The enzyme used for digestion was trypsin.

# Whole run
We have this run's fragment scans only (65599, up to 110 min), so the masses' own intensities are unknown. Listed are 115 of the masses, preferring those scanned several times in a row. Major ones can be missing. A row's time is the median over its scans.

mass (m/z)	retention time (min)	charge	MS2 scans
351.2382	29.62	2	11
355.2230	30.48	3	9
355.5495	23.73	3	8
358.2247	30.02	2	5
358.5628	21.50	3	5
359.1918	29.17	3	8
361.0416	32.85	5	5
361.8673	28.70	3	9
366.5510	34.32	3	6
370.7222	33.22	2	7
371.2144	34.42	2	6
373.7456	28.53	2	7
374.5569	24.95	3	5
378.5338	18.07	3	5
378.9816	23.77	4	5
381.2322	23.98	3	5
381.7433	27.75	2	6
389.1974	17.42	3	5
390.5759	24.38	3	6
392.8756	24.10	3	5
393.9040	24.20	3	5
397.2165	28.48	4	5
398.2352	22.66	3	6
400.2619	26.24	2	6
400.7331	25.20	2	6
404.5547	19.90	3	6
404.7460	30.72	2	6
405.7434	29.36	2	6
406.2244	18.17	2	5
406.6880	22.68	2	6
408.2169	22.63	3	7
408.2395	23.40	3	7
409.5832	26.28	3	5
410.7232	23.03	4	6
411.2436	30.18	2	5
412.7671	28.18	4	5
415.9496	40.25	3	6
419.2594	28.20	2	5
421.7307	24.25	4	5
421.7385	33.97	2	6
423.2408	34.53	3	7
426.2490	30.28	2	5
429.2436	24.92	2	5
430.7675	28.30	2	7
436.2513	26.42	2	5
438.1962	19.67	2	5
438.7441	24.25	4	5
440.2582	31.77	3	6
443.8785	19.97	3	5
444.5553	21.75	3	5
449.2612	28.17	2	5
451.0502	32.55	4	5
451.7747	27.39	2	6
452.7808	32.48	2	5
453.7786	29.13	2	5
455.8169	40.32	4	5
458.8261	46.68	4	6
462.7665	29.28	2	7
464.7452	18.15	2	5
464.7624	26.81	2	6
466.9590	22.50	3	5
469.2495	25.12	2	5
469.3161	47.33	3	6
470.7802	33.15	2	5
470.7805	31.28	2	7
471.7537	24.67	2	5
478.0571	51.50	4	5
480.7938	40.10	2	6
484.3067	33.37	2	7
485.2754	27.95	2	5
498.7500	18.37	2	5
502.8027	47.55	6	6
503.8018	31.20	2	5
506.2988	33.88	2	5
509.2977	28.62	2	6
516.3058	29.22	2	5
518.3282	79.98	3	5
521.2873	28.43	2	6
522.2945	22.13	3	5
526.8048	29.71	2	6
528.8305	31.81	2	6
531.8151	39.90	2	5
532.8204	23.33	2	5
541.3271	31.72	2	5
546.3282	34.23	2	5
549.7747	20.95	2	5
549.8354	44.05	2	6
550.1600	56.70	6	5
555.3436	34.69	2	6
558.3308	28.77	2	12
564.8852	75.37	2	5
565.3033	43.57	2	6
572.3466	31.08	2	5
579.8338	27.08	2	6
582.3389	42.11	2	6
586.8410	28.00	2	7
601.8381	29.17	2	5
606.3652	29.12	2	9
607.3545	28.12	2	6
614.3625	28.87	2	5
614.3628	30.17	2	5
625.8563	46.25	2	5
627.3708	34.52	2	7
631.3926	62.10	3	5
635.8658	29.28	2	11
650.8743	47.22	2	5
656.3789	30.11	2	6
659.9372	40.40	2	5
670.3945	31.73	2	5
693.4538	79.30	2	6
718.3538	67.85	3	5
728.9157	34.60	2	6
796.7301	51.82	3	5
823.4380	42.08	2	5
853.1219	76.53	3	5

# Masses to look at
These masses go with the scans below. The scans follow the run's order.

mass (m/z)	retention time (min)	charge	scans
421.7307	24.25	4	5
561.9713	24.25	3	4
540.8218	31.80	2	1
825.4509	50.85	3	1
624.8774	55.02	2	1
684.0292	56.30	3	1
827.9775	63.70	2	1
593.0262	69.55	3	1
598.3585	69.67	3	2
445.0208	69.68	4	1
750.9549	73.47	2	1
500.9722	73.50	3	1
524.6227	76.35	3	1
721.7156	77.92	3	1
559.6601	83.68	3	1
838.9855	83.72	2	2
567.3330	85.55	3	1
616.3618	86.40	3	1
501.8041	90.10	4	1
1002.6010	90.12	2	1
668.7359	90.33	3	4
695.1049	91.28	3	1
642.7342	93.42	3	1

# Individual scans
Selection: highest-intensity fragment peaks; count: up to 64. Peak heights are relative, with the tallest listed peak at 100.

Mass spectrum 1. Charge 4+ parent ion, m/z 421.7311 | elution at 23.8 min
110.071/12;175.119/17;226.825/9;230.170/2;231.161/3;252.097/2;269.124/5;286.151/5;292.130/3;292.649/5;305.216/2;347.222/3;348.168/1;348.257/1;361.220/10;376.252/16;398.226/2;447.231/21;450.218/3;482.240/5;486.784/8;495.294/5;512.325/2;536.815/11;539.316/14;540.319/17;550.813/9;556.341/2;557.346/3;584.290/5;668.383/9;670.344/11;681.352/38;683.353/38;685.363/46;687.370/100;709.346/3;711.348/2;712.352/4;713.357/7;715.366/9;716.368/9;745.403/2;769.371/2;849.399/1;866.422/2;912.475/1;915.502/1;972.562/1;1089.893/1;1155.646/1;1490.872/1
Likeliest peptide: [+304.2071]-RPYPPGQHGQSR (secure)
Annotation: 175.119 (y1); 447.231 (y4); 584.290 (y5); 292.649 (y5++); 712.352 (y6); 769.371 (y7); 866.422 (y8); 482.240 (y9++); 231.161 (b1++); 361.220 (b3++); 972.562 (b6); 486.784 (b6++); 550.813 (b7++); 348.168 (y6-NH3++); 849.399 (y8-NH3); 110.071 (imm. H); 305.216 (intact tag)

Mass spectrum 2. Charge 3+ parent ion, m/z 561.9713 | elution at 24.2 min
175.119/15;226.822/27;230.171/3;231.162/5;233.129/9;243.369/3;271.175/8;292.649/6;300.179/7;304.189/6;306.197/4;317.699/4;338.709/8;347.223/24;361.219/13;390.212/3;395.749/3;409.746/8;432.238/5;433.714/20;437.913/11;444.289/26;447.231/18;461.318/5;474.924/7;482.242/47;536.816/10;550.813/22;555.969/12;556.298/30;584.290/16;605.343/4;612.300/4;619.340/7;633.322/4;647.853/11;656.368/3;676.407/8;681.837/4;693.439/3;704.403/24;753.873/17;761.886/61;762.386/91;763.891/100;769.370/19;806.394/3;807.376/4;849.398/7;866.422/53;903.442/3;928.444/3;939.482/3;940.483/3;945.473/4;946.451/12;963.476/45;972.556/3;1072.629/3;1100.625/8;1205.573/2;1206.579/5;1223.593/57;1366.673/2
Same neutral mass as scan 1, at another charge and at about the same time. Shared peaks include scan 1's b7++, y1, y4, y5, y5++, y7, y8 and y9++.
Likeliest peptide: [+304.2071]-RPYPPGQHGQSR (secure)
Annotation: 175.119 (y1); 390.212 (y3); 447.231 (y4); 584.290 (y5); 292.649 (y5++); 769.370 (y7); 866.422 (y8); 433.714 (y8++); 963.476 (y9); 482.242 (y9++); 1223.593 (y11); 612.300 (y11++); 461.318 (b1); 231.162 (b1++); 361.219 (b3++); 409.746 (b4++); 972.556 (b6); 1100.625 (b7); 550.813 (b7++); 619.340 (b8++); 647.853 (b9++); 849.398 (y8-NH3); 945.473 (y9-H2O); 946.451 (y9-NH3); 1205.573 (y11-H2O); 271.175 (b2-NH3++); 704.403 (b3-NH3); 693.439 (a3); 1072.629 (a7); 555.969 (precursor-H2O+++); 556.298 (precursor-NH3+++)

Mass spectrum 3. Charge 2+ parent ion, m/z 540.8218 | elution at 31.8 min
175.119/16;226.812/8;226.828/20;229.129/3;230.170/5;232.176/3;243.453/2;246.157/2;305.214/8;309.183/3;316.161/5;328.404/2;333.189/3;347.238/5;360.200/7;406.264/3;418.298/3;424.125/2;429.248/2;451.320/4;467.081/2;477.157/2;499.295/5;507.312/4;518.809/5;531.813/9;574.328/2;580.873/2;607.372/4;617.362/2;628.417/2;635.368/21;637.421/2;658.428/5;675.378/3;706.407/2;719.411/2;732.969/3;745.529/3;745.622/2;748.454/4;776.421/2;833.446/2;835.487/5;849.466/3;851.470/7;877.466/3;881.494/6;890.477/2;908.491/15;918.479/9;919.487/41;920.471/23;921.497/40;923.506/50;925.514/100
Likeliest peptide: [+304.2071]-TTQISAR (secure)
Annotation: 175.119 (y1); 246.157 (y2); 333.189 (y3); 574.328 (y5); 675.378 (y6); 406.264 (b1); 507.312 (b2); 635.368 (b3); 748.454 (b4); 835.487 (b5); 229.129 (y2-NH3); 316.161 (y3-NH3); 429.248 (y4-NH3); 617.362 (b3-H2O); 607.372 (a3); 531.813 (precursor-H2O++); 305.214 (intact tag)

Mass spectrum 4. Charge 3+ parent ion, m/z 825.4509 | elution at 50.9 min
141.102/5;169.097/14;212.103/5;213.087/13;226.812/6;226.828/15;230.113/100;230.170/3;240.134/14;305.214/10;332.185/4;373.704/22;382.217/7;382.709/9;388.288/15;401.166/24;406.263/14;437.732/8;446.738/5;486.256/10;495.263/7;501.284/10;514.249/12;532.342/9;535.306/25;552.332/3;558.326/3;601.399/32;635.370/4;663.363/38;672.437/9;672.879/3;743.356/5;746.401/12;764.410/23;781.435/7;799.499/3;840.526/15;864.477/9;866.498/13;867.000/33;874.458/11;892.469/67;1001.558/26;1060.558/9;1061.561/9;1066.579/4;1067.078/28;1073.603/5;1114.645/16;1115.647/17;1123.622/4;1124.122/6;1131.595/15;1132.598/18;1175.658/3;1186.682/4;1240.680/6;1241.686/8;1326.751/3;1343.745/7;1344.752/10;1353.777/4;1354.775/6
Likeliest peptide: [+304.2071]-TEQTQPAAPAK[+304.2071]PTSDIPN (secure)
Annotation: 230.113 (y2); 743.356 (y7); 1175.658 (y8); 1343.745 (y10); 406.263 (b1); 535.306 (b2); 663.363 (b3); 764.410 (b4); 892.469 (b5); 1060.558 (b7); 1131.595 (b8); 866.498 (b11++); 1066.579 (b15++); 212.103 (y2-H2O); 213.087 (y2-NH3); 746.401 (b4-H2O); 874.458 (b5-H2O); 635.370 (a3); 864.477 (a5); 141.102 (internal PA-CO); 169.097 (internal PA); 240.134 (internal PAA); 401.166 (internal PTSD); 514.249 (internal PTSDI); 601.399 (internal PAK[+304.2071]); 672.437 (internal APAK[+304.2071]); 799.499 (internal PAK[+304.2071]PT); 840.526 (internal PAAPAK[+304.2071]); 305.214 (intact tag); 1061.561 (b7 M+1); 1132.598 (b8 M+1); 1344.752 (y10 M+1)

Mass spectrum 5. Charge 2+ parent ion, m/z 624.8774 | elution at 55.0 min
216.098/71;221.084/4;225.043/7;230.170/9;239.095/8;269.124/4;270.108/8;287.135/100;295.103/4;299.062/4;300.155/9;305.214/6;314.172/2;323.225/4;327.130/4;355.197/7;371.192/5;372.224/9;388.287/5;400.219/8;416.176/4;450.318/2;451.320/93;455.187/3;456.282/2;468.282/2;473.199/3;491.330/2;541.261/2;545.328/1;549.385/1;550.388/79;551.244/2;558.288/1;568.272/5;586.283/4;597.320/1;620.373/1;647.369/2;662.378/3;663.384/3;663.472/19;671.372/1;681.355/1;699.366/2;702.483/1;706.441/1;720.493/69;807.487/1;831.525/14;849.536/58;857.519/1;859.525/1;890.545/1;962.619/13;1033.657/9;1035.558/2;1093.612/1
Likeliest peptide: SQAIEGLVK[+304.2071] (secure)
Annotation: 451.320 (y1); 550.388 (y2); 663.472 (y3); 720.493 (y4); 849.536 (y5); 962.619 (y6); 1033.657 (y7); 216.098 (b2); 287.135 (b3); 400.219 (b4); 586.283 (b6); 699.366 (b7); 702.483 (y4-H2O); 831.525 (y5-H2O); 269.124 (b3-H2O); 270.108 (b3-NH3); 568.272 (b6-H2O); 681.355 (b7-H2O); 372.224 (a4); 558.288 (a6); 671.372 (a7); 300.155 (internal IEG); 314.172 (internal AIE); 371.192 (internal AIEG); 305.214 (intact tag)

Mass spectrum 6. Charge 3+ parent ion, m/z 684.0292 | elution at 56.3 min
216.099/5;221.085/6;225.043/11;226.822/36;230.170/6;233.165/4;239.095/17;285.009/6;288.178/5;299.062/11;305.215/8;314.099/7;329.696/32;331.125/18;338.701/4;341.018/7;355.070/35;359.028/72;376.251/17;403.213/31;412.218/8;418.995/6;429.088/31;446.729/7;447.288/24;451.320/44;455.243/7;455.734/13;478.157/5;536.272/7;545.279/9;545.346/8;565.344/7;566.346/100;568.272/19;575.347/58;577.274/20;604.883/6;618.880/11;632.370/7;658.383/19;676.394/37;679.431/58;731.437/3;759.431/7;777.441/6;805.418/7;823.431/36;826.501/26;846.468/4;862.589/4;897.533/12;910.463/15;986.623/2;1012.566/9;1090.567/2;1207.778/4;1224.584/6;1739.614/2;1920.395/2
Likeliest peptide: [+304.2071]-AAQTM[+15.9949]SQDAFIDK[+304.2071] (secure)
Annotation: 451.320 (y1); 566.346 (y2); 679.431 (y3); 826.501 (y4); 897.533 (y5); 1012.566 (y6); 376.251 (b1); 447.288 (b2); 575.347 (b3); 676.394 (b4); 823.431 (b5); 910.463 (b6); 1224.584 (b9); 658.383 (b4-H2O); 759.431 (b5-CH4SO); 805.418 (b5-H2O); 846.468 (b6-CH4SO); 216.099 (internal SQ); 331.125 (internal SQD); 478.157 (internal M[+15.9949]SQD); 305.215 (intact tag)

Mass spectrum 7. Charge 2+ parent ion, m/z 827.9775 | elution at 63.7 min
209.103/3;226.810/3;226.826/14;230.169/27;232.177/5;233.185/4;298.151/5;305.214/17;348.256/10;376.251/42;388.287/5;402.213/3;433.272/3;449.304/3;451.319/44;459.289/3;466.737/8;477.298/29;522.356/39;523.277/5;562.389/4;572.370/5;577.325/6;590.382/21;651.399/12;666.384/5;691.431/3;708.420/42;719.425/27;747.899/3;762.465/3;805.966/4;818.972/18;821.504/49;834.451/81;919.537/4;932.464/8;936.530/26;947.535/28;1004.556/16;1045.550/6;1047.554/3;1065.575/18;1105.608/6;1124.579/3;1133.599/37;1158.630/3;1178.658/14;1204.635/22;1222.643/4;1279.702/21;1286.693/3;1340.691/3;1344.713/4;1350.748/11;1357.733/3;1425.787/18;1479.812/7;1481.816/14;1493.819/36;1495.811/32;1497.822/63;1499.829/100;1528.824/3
Likeliest peptide: [+304.2071]-ATLEDLGQ[+0.9840]AK[+304.2071] (secure)
Annotation: 451.319 (y1); 522.356 (y2); 651.399 (y3); 708.420 (y4); 821.504 (y5); 936.530 (y6); 1065.575 (y7); 1178.658 (y8); 1279.702 (y9); 376.251 (b1); 477.298 (b2); 590.382 (b3); 719.425 (b4); 834.451 (b5); 947.535 (b6); 1004.556 (b7); 1133.599 (b8); 1204.635 (b9); 1047.554 (y7-H2O); 459.289 (b2-H2O); 572.370 (b3-H2O); 348.256 (a1); 449.304 (a2); 562.389 (a3); 691.431 (a4); 919.537 (a6); 1105.608 (a8); 818.972 (precursor-H2O++); 305.214 (intact tag)

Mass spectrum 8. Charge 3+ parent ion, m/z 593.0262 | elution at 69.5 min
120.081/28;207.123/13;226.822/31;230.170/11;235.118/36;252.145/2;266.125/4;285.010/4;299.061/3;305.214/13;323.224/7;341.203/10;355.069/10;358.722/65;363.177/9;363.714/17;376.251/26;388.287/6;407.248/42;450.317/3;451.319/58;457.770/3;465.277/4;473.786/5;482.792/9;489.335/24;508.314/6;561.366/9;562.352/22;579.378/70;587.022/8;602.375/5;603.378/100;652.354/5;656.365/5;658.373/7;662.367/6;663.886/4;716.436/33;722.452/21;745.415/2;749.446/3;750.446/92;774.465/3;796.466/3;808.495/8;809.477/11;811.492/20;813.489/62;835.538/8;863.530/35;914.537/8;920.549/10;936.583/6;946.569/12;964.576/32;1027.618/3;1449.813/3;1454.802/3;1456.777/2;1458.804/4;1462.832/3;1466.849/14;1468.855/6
Likeliest peptide: [+304.2071]-ALNFLTPHQK[+304.2071] (secure)
Annotation: 451.319 (y1); 579.378 (y2); 716.436 (y3); 358.722 (y3++); 813.489 (y4); 407.248 (y4++); 914.537 (y5); 457.770 (y5++); 1027.618 (y6); 376.251 (b1); 489.335 (b2); 603.378 (b3); 750.446 (b4); 863.530 (b5); 964.576 (b6); 561.366 (y2-H2O); 562.352 (y2-NH3); 796.466 (y4-NH3); 946.569 (b6-H2O); 722.452 (a4); 835.538 (a5); 936.583 (a6); 587.022 (precursor-H2O+++); 207.123 (internal PH-CO); 235.118 (internal PH); 266.125 (internal HQ); 363.177 (internal PHQ); 120.081 (imm. F); 305.214 (intact tag)

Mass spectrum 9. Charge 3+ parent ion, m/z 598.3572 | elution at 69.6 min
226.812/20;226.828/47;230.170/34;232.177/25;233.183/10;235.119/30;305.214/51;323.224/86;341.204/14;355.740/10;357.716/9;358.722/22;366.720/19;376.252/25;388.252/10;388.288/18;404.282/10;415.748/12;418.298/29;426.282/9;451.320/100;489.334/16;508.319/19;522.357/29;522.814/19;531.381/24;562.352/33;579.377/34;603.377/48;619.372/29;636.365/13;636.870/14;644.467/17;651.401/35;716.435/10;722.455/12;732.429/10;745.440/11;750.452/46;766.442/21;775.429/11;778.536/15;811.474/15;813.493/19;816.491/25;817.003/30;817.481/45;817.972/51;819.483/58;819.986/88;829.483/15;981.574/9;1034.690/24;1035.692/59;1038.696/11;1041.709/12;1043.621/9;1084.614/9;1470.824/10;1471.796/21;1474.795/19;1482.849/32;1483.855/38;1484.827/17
Likeliest peptide: [+304.2071]-ALNFLTP[+15.9949]HQK[+304.2071] (uncertain); or [+304.2071]-ALNFLTPH[+15.9949]QK[+304.2071] (outside chance)
Positional isomers that this scan does not fully resolve.
Annotation, assuming the first: 451.320 (y1); 579.377 (y2); 716.435 (y3); 358.722 (y3++); 829.483 (y4); 1043.621 (y6); 376.252 (b1); 489.334 (b2); 603.377 (b3); 750.452 (b4); 562.352 (y2-NH3); 811.474 (y4-H2O); 732.429 (b4-H2O); 722.455 (a4); 305.214 (intact tag)

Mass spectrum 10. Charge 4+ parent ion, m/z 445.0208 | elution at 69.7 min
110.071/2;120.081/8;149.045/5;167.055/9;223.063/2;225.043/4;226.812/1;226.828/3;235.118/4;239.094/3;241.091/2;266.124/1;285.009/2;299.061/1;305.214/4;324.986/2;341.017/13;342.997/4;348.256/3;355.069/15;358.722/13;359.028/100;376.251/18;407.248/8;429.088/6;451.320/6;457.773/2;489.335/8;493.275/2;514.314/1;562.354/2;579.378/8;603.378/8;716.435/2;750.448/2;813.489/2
Same neutral mass as scan 8, at another charge and at about the same time. Recurring here: that scan's b4, y1, y2, y3, y3++, y4, y4++ and y5++.
Likeliest peptide: [+304.2071]-ALNFLTPHQK[+304.2071] (secure)
Annotation: 451.320 (y1); 579.378 (y2); 716.435 (y3); 358.722 (y3++); 813.489 (y4); 407.248 (y4++); 457.773 (y5++); 514.314 (y6++); 376.251 (b1); 489.335 (b2); 603.378 (b3); 750.448 (b4); 562.354 (y2-NH3); 348.256 (a1); 110.071 (imm. H); 120.081 (imm. F); 305.214 (intact tag)

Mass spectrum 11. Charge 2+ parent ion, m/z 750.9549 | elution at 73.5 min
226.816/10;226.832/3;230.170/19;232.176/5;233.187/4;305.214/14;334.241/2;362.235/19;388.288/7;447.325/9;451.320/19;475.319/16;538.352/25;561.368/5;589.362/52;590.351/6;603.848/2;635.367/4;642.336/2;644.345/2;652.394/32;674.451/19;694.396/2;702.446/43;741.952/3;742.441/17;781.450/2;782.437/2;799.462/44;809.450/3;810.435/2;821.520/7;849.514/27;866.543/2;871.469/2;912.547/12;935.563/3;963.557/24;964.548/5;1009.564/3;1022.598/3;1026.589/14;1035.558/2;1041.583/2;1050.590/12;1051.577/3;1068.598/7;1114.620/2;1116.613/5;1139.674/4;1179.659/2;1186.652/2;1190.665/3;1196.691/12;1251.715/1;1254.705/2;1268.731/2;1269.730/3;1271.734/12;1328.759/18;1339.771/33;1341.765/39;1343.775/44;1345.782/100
Likeliest peptide: [+304.2071]-GLNIFNSK[+304.2071] (secure)
Annotation: 451.320 (y1); 538.352 (y2); 652.394 (y3); 799.462 (y4); 912.547 (y5); 1026.589 (y6); 1139.674 (y7); 362.235 (b1); 475.319 (b2); 589.362 (b3); 702.446 (b4); 849.514 (b5); 963.557 (b6); 1050.590 (b7); 635.367 (y3-NH3); 781.450 (y4-H2O); 782.437 (y4-NH3); 1009.564 (y6-NH3); 334.241 (a1); 447.325 (a2); 561.368 (a3); 674.451 (a4); 821.520 (a5); 935.563 (a6); 1022.598 (a7); 741.952 (precursor-H2O++); 742.441 (precursor-NH3++); 305.214 (intact tag)

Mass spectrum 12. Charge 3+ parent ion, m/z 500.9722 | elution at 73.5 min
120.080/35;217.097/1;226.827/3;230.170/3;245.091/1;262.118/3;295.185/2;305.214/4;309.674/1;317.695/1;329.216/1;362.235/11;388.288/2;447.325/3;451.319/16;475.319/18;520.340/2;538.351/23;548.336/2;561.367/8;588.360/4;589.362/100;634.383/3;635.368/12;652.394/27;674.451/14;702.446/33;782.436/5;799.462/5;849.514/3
The same neutral mass as scan 11, at another charge and at about the same time. The peaks in common include that scan's b2, b3, b4, b5, y1, y2, y3 and y4.
Likeliest peptide: [+304.2071]-GLNIFNSK[+304.2071] (secure)
Annotation: 451.319 (y1); 538.351 (y2); 652.394 (y3); 799.462 (y4); 362.235 (b1); 475.319 (b2); 589.362 (b3); 702.446 (b4); 849.514 (b5); 520.340 (y2-H2O); 634.383 (y3-H2O); 635.368 (y3-NH3); 317.695 (y3-H2O++); 782.436 (y4-NH3); 447.325 (a2); 561.367 (a3); 674.451 (a4); 262.118 (internal FN); 120.080 (imm. F); 305.214 (intact tag)

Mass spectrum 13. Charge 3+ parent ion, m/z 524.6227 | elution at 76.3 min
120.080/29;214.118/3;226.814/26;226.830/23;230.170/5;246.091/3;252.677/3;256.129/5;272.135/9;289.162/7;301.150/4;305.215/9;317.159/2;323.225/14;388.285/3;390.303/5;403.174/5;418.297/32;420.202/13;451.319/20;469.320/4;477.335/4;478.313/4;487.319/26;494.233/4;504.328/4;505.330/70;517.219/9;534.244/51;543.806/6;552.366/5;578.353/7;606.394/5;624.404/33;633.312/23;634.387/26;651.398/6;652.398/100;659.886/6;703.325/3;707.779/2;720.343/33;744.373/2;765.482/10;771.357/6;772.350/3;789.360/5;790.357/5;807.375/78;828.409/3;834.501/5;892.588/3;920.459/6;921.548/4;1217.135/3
Likeliest peptide: [+304.2071]-LSFISSVNMNR (secure)
Annotation: 289.162 (y2); 420.202 (y3); 534.244 (y4); 633.312 (y5); 317.159 (y5++); 720.343 (y6); 807.375 (y7); 920.459 (y8); 418.297 (b1); 505.330 (b2); 652.398 (b3); 765.482 (b4); 272.135 (y2-NH3); 403.174 (y3-NH3); 517.219 (y4-NH3); 789.360 (y7-H2O); 790.357 (y7-NH3); 487.319 (b2-H2O); 634.387 (b3-H2O); 834.501 (b5-H2O); 390.303 (a1); 477.335 (a2); 624.404 (a3); 214.118 (internal VN); 246.091 (internal NM); 301.150 (internal SVN); 120.080 (imm. F); 305.215 (intact tag)

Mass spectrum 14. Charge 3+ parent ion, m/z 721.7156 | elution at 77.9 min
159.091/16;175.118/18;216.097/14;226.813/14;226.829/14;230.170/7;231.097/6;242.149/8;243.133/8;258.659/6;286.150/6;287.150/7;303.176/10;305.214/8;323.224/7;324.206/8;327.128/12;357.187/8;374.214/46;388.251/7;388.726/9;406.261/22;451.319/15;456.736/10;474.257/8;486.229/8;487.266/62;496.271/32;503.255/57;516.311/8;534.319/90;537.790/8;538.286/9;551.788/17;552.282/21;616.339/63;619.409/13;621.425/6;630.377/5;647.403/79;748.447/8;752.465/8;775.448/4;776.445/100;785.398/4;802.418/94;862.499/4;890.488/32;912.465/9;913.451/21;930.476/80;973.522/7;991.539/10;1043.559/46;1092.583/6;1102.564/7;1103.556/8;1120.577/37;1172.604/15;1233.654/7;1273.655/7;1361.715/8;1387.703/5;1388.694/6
Likeliest peptide: [+304.2071]-TQLENTEIQWLEAQR (secure)
Annotation: 175.118 (y1); 303.176 (y2); 374.214 (y3); 503.255 (y4); 616.339 (y5); 802.418 (y6); 930.476 (y7); 1043.559 (y8); 1172.604 (y9); 1273.655 (y10); 1387.703 (y11); 406.261 (b1); 534.319 (b2); 647.403 (b3); 776.445 (b4); 890.488 (b5); 991.539 (b6); 1120.577 (b7); 1233.654 (b8); 1361.715 (b9); 286.150 (y2-NH3); 357.187 (y3-NH3); 486.229 (y4-NH3); 785.398 (y6-NH3); 912.465 (y7-H2O); 913.451 (y7-NH3); 456.736 (y7-H2O++); 516.311 (b2-H2O); 630.377 (b3-NH3); 973.522 (b6-H2O); 1102.564 (b7-H2O); 1103.556 (b7-NH3); 619.409 (a3); 748.447 (a4); 862.499 (a5); 1092.583 (a7); 216.097 (internal NT); 231.097 (internal TE); 242.149 (internal QL); 243.133 (internal LE); 159.091 (imm. W); 305.214 (intact tag); 1388.694 (y11 M+1)

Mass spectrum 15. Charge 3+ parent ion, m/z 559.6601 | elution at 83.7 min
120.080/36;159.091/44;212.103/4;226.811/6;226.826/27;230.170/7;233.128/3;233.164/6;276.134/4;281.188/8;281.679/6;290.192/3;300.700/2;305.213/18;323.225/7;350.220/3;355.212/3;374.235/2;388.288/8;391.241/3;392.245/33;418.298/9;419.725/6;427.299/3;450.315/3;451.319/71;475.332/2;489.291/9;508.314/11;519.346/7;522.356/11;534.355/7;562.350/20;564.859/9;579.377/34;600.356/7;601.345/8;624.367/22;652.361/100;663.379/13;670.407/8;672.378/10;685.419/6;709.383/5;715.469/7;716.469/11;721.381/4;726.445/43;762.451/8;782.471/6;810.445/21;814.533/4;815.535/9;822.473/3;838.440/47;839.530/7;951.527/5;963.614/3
Likeliest peptide: [+304.2071]-SPYWIFQK[+304.2071] (secure)
Annotation: 451.319 (y1); 579.377 (y2); 290.192 (y2++); 726.445 (y3); 839.530 (y4); 392.245 (b1); 652.361 (b3); 838.440 (b4); 951.527 (b5); 562.350 (y2-NH3); 281.679 (y2-NH3++); 355.212 (y3-NH3++); 624.367 (a3); 810.445 (a4); 276.134 (internal FQ); 120.080 (imm. F); 159.091 (imm. W); 305.213 (intact tag)

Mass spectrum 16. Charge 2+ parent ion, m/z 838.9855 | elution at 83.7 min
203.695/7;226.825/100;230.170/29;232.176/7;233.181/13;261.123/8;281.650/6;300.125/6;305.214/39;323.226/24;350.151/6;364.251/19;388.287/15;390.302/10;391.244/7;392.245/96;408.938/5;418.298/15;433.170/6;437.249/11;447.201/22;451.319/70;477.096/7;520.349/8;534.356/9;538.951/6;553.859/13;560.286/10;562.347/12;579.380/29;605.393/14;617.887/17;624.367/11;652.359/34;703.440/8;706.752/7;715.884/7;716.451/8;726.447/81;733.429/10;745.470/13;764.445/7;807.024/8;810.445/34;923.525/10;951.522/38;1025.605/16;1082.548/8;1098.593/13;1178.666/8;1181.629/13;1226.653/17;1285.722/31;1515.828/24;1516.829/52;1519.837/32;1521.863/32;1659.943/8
The same neutral mass as scan 15, in a different charge state and at about the same time. The peaks in common include that scan's b1, b3, b5, y1, y2 and y3.
Likeliest peptide: [+304.2071]-SPYWIFQK[+304.2071] (probable)
Annotation: 451.319 (y1); 579.380 (y2); 726.447 (y3); 1025.605 (y5); 1285.722 (y7); 392.245 (b1); 652.359 (b3); 951.522 (b5); 1098.593 (b6); 1226.653 (b7); 562.347 (y2-NH3); 364.251 (a1); 624.367 (a3); 923.525 (a5); 447.201 (internal PYW); 560.286 (internal PYWI); 305.214 (intact tag)

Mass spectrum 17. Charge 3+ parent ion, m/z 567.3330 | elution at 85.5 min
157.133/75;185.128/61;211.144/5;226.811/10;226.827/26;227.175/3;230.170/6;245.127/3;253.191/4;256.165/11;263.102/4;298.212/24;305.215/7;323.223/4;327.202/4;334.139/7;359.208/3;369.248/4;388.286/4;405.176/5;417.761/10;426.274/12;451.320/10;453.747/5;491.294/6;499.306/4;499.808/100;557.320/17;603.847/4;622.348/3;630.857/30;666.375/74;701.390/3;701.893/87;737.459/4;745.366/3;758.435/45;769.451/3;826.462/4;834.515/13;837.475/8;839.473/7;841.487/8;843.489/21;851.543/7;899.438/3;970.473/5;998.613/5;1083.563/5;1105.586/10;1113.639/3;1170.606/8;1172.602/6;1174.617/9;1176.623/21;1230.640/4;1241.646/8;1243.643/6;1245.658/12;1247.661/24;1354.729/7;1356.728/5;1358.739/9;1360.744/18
Likeliest peptide: ALLAAFDFPFRK[+304.2071] (secure)
Annotation: 451.320 (y1); 851.543 (y4); 426.274 (y4++); 998.613 (y5); 499.808 (y5++); 1113.639 (y6); 557.320 (y6++); 630.857 (y7++); 666.375 (y8++); 701.893 (y9++); 758.435 (y10++); 185.128 (b2); 298.212 (b3); 369.248 (b4); 737.459 (y3-NH3); 834.515 (y4-NH3); 417.761 (y4-NH3++); 491.294 (y5-NH3++); 622.348 (y7-NH3++); 157.133 (a2); 227.175 (internal LL); 245.127 (internal FP); 256.165 (internal LAA); 263.102 (internal FD); 334.139 (internal AFD); 405.176 (internal AAFD); 305.215 (intact tag)

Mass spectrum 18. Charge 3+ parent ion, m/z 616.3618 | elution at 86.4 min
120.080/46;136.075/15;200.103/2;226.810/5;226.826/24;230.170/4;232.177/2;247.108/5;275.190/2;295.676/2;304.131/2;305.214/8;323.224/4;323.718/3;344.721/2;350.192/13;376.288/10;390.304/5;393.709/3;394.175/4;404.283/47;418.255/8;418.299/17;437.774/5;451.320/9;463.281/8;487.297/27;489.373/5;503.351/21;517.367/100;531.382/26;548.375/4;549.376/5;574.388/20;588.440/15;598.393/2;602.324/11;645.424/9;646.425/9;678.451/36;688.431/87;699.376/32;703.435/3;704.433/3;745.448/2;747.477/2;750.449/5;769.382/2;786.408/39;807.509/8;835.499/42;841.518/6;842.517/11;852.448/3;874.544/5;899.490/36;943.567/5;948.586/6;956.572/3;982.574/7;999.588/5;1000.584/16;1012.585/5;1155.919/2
Likeliest peptide: [+304.2071]-VVANFLLSPDAQLR (secure)
Annotation: 487.297 (y4); 602.324 (y5); 699.376 (y6); 350.192 (y6++); 786.408 (y7); 393.709 (y7++); 899.490 (y8); 1012.585 (y9); 404.283 (b1); 503.351 (b2); 574.388 (b3); 688.431 (b4); 835.499 (b5); 948.586 (b6); 769.382 (y7-NH3); 376.288 (a1); 807.509 (a5); 200.103 (internal AQ); 120.080 (imm. F); 305.214 (intact tag)

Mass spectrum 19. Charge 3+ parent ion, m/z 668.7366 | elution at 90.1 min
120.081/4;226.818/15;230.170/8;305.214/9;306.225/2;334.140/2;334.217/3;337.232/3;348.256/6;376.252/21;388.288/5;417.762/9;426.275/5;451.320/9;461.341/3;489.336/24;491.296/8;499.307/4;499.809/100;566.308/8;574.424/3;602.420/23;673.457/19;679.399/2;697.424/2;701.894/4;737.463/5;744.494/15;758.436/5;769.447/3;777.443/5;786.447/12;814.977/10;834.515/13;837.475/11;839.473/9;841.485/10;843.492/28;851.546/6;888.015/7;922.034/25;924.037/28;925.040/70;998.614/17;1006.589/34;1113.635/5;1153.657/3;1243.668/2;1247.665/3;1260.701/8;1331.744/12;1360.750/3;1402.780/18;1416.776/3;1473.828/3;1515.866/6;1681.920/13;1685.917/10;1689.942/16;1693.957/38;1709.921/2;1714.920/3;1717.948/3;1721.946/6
Compared with scan 17, the neutral mass is about 304.21 Da heavier. The peaks in common include that scan's y1, y4, y4++, y5, y5++, y6, y9++ and y10++. Shifted by that mass: scan 17's b2 to 489.336, b3 to 602.420, b4 to 673.457.
Likeliest peptide: [+304.2071]-ALLAAFDFPFRK[+304.2071] (secure)
Annotation: 451.320 (y1); 851.546 (y4); 426.275 (y4++); 998.614 (y5); 499.809 (y5++); 1113.635 (y6); 1260.701 (y7); 1331.744 (y8); 1402.780 (y9); 701.894 (y9++); 1515.866 (y10); 758.436 (y10++); 814.977 (y11++); 376.252 (b1); 489.336 (b2); 602.420 (b3); 673.457 (b4); 744.494 (b5); 1006.589 (b7); 1153.657 (b8); 777.443 (b11++); 737.463 (y3-NH3); 834.515 (y4-NH3); 417.762 (y4-NH3++); 491.296 (y5-NH3++); 348.256 (a1); 461.341 (a2); 574.424 (a3); 334.140 (internal AFD); 120.081 (imm. F); 305.214 (intact tag)

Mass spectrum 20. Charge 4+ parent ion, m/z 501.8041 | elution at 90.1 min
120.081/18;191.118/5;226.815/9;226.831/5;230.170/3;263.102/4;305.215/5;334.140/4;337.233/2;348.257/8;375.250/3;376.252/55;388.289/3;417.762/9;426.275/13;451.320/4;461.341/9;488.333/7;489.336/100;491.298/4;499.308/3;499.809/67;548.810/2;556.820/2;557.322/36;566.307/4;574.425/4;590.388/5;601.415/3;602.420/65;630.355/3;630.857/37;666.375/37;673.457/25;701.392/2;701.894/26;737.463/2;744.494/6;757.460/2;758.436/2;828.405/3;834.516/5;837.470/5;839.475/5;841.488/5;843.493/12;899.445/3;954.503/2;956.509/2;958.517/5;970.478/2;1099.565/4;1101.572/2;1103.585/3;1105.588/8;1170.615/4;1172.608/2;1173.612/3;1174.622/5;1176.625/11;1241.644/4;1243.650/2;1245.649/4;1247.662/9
The same neutral mass as scan 19, at another charge and at about the same time. Recurring here: scan 19's b3, b4, b5, y1, y4++, y5++, y9++ and y10++.
Likeliest peptide: [+304.2071]-ALLAAFDFPFRK[+304.2071] (secure)
Annotation: 451.320 (y1); 426.275 (y4++); 499.809 (y5++); 557.322 (y6++); 630.857 (y7++); 666.375 (y8++); 701.894 (y9++); 758.436 (y10++); 376.252 (b1); 489.336 (b2); 602.420 (b3); 673.457 (b4); 744.494 (b5); 737.463 (y3-NH3); 834.516 (y4-NH3); 417.762 (y4-NH3++); 491.298 (y5-NH3++); 548.810 (y6-NH3++); 348.257 (a1); 461.341 (a2); 574.425 (a3); 263.102 (internal FD); 334.140 (internal AFD); 120.081 (imm. F); 305.215 (intact tag)

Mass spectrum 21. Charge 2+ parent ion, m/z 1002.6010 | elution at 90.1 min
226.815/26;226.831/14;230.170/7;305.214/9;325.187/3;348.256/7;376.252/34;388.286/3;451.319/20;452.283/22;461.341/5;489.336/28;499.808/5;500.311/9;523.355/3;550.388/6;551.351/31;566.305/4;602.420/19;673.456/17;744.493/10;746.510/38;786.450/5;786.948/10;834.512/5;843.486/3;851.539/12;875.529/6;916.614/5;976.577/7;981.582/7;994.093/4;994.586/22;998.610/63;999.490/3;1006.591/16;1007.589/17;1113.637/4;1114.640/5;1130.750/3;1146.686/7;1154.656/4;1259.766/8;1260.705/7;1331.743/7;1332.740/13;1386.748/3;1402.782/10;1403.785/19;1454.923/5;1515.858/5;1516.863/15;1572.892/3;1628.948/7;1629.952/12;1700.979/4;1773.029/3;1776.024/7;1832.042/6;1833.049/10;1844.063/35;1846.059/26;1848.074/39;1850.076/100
The same neutral mass as scan 20, in a different charge state and at about the same time. Shared peaks include scan 20's b1, b2, b3, b4, b5 and y1.
Likeliest peptide: [+304.2071]-ALLAAFDFPFRK[+304.2071] (secure)
Annotation: 451.319 (y1); 851.539 (y4); 998.610 (y5); 1113.637 (y6); 1260.705 (y7); 1331.743 (y8); 1402.782 (y9); 1515.858 (y10); 1628.948 (y11); 376.252 (b1); 489.336 (b2); 602.420 (b3); 673.456 (b4); 744.493 (b5); 1006.591 (b7); 834.512 (y4-NH3); 981.582 (y5-NH3); 348.256 (a1); 461.341 (a2); 994.093 (precursor-NH3++); 305.214 (intact tag); 1007.589 (b7 M+1); 1114.640 (y6 M+1); 1629.952 (y11 M+1)

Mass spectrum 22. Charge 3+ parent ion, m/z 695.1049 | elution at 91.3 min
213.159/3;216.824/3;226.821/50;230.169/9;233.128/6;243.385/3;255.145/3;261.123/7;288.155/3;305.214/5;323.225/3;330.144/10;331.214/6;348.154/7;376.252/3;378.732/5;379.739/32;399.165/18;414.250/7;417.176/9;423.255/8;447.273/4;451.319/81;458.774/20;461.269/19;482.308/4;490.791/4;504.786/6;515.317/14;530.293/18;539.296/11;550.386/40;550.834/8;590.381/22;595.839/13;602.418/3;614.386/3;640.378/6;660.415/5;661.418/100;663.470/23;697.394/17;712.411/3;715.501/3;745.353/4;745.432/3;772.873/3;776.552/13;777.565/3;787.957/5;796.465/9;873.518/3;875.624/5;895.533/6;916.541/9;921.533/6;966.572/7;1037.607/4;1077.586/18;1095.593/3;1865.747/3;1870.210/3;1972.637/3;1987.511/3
Likeliest peptide: [+304.2071]-ATLAPYSSLVLLVK[+304.2071] (secure)
Annotation: 451.319 (y1); 550.386 (y2); 663.470 (y3); 776.552 (y4); 875.624 (y5); 376.252 (b1); 590.381 (b3); 661.418 (b4); 921.533 (b6); 1095.593 (b8); 1077.586 (b8-H2O); 213.159 (internal LV); 233.128 (internal PY-CO); 261.123 (internal PY); 288.155 (internal SSL); 330.144 (internal PYS-H2O); 348.154 (internal PYS); 305.214 (intact tag)

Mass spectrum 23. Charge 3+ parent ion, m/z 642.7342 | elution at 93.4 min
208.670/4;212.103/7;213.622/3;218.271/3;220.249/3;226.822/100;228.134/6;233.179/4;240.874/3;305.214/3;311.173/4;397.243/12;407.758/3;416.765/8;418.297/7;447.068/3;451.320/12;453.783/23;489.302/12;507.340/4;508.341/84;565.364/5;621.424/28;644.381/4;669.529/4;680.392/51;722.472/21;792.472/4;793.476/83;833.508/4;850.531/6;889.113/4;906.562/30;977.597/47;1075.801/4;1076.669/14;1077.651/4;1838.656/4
Likeliest peptide: [+304.2071]-LFDLLAVQTIGK[+304.2071] (secure)
Annotation: 451.320 (y1); 508.341 (y2); 621.424 (y3); 722.472 (y4); 850.531 (y5); 418.297 (b1); 565.364 (b2); 680.392 (b3); 793.476 (b4); 906.562 (b5); 977.597 (b6); 1076.669 (b7); 833.508 (y5-NH3); 416.765 (y5-H2O++); 228.134 (internal VQ); 305.214 (intact tag)

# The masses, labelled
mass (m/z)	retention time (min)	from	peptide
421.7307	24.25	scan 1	[+304.2071]-RPYPPGQHGQSR
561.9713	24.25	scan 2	[+304.2071]-RPYPPGQHGQSR
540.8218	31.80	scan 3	[+304.2071]-TTQISAR
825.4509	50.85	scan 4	[+304.2071]-TEQTQPAAPAK[+304.2071]PTSDIPN
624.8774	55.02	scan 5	SQAIEGLVK[+304.2071]
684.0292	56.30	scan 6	[+304.2071]-AAQTM[+15.9949]SQDAFIDK[+304.2071]
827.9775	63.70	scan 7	[+304.2071]-ATLEDLGQ[+0.9840]AK[+304.2071]
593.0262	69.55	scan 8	[+304.2071]-ALNFLTPHQK[+304.2071]
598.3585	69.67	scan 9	[+304.2071]-ALNFLTP[+15.9949]HQK[+304.2071] (only a guess)
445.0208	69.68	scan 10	[+304.2071]-ALNFLTPHQK[+304.2071]
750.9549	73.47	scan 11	[+304.2071]-GLNIFNSK[+304.2071]
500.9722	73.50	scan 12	[+304.2071]-GLNIFNSK[+304.2071]
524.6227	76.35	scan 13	[+304.2071]-LSFISSVNMNR
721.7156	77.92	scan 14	[+304.2071]-TQLENTEIQWLEAQR
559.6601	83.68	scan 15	[+304.2071]-SPYWIFQK[+304.2071]
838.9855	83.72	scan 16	[+304.2071]-SPYWIFQK[+304.2071]
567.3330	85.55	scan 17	ALLAAFDFPFRK[+304.2071]
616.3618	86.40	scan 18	[+304.2071]-VVANFLLSPDAQLR
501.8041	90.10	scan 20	[+304.2071]-ALLAAFDFPFRK[+304.2071]
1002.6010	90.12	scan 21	[+304.2071]-ALLAAFDFPFRK[+304.2071]
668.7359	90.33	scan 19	[+304.2071]-ALLAAFDFPFRK[+304.2071]
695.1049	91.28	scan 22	[+304.2071]-ATLAPYSSLVLLVK[+304.2071]
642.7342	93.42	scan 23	[+304.2071]-LFDLLAVQTIGK[+304.2071]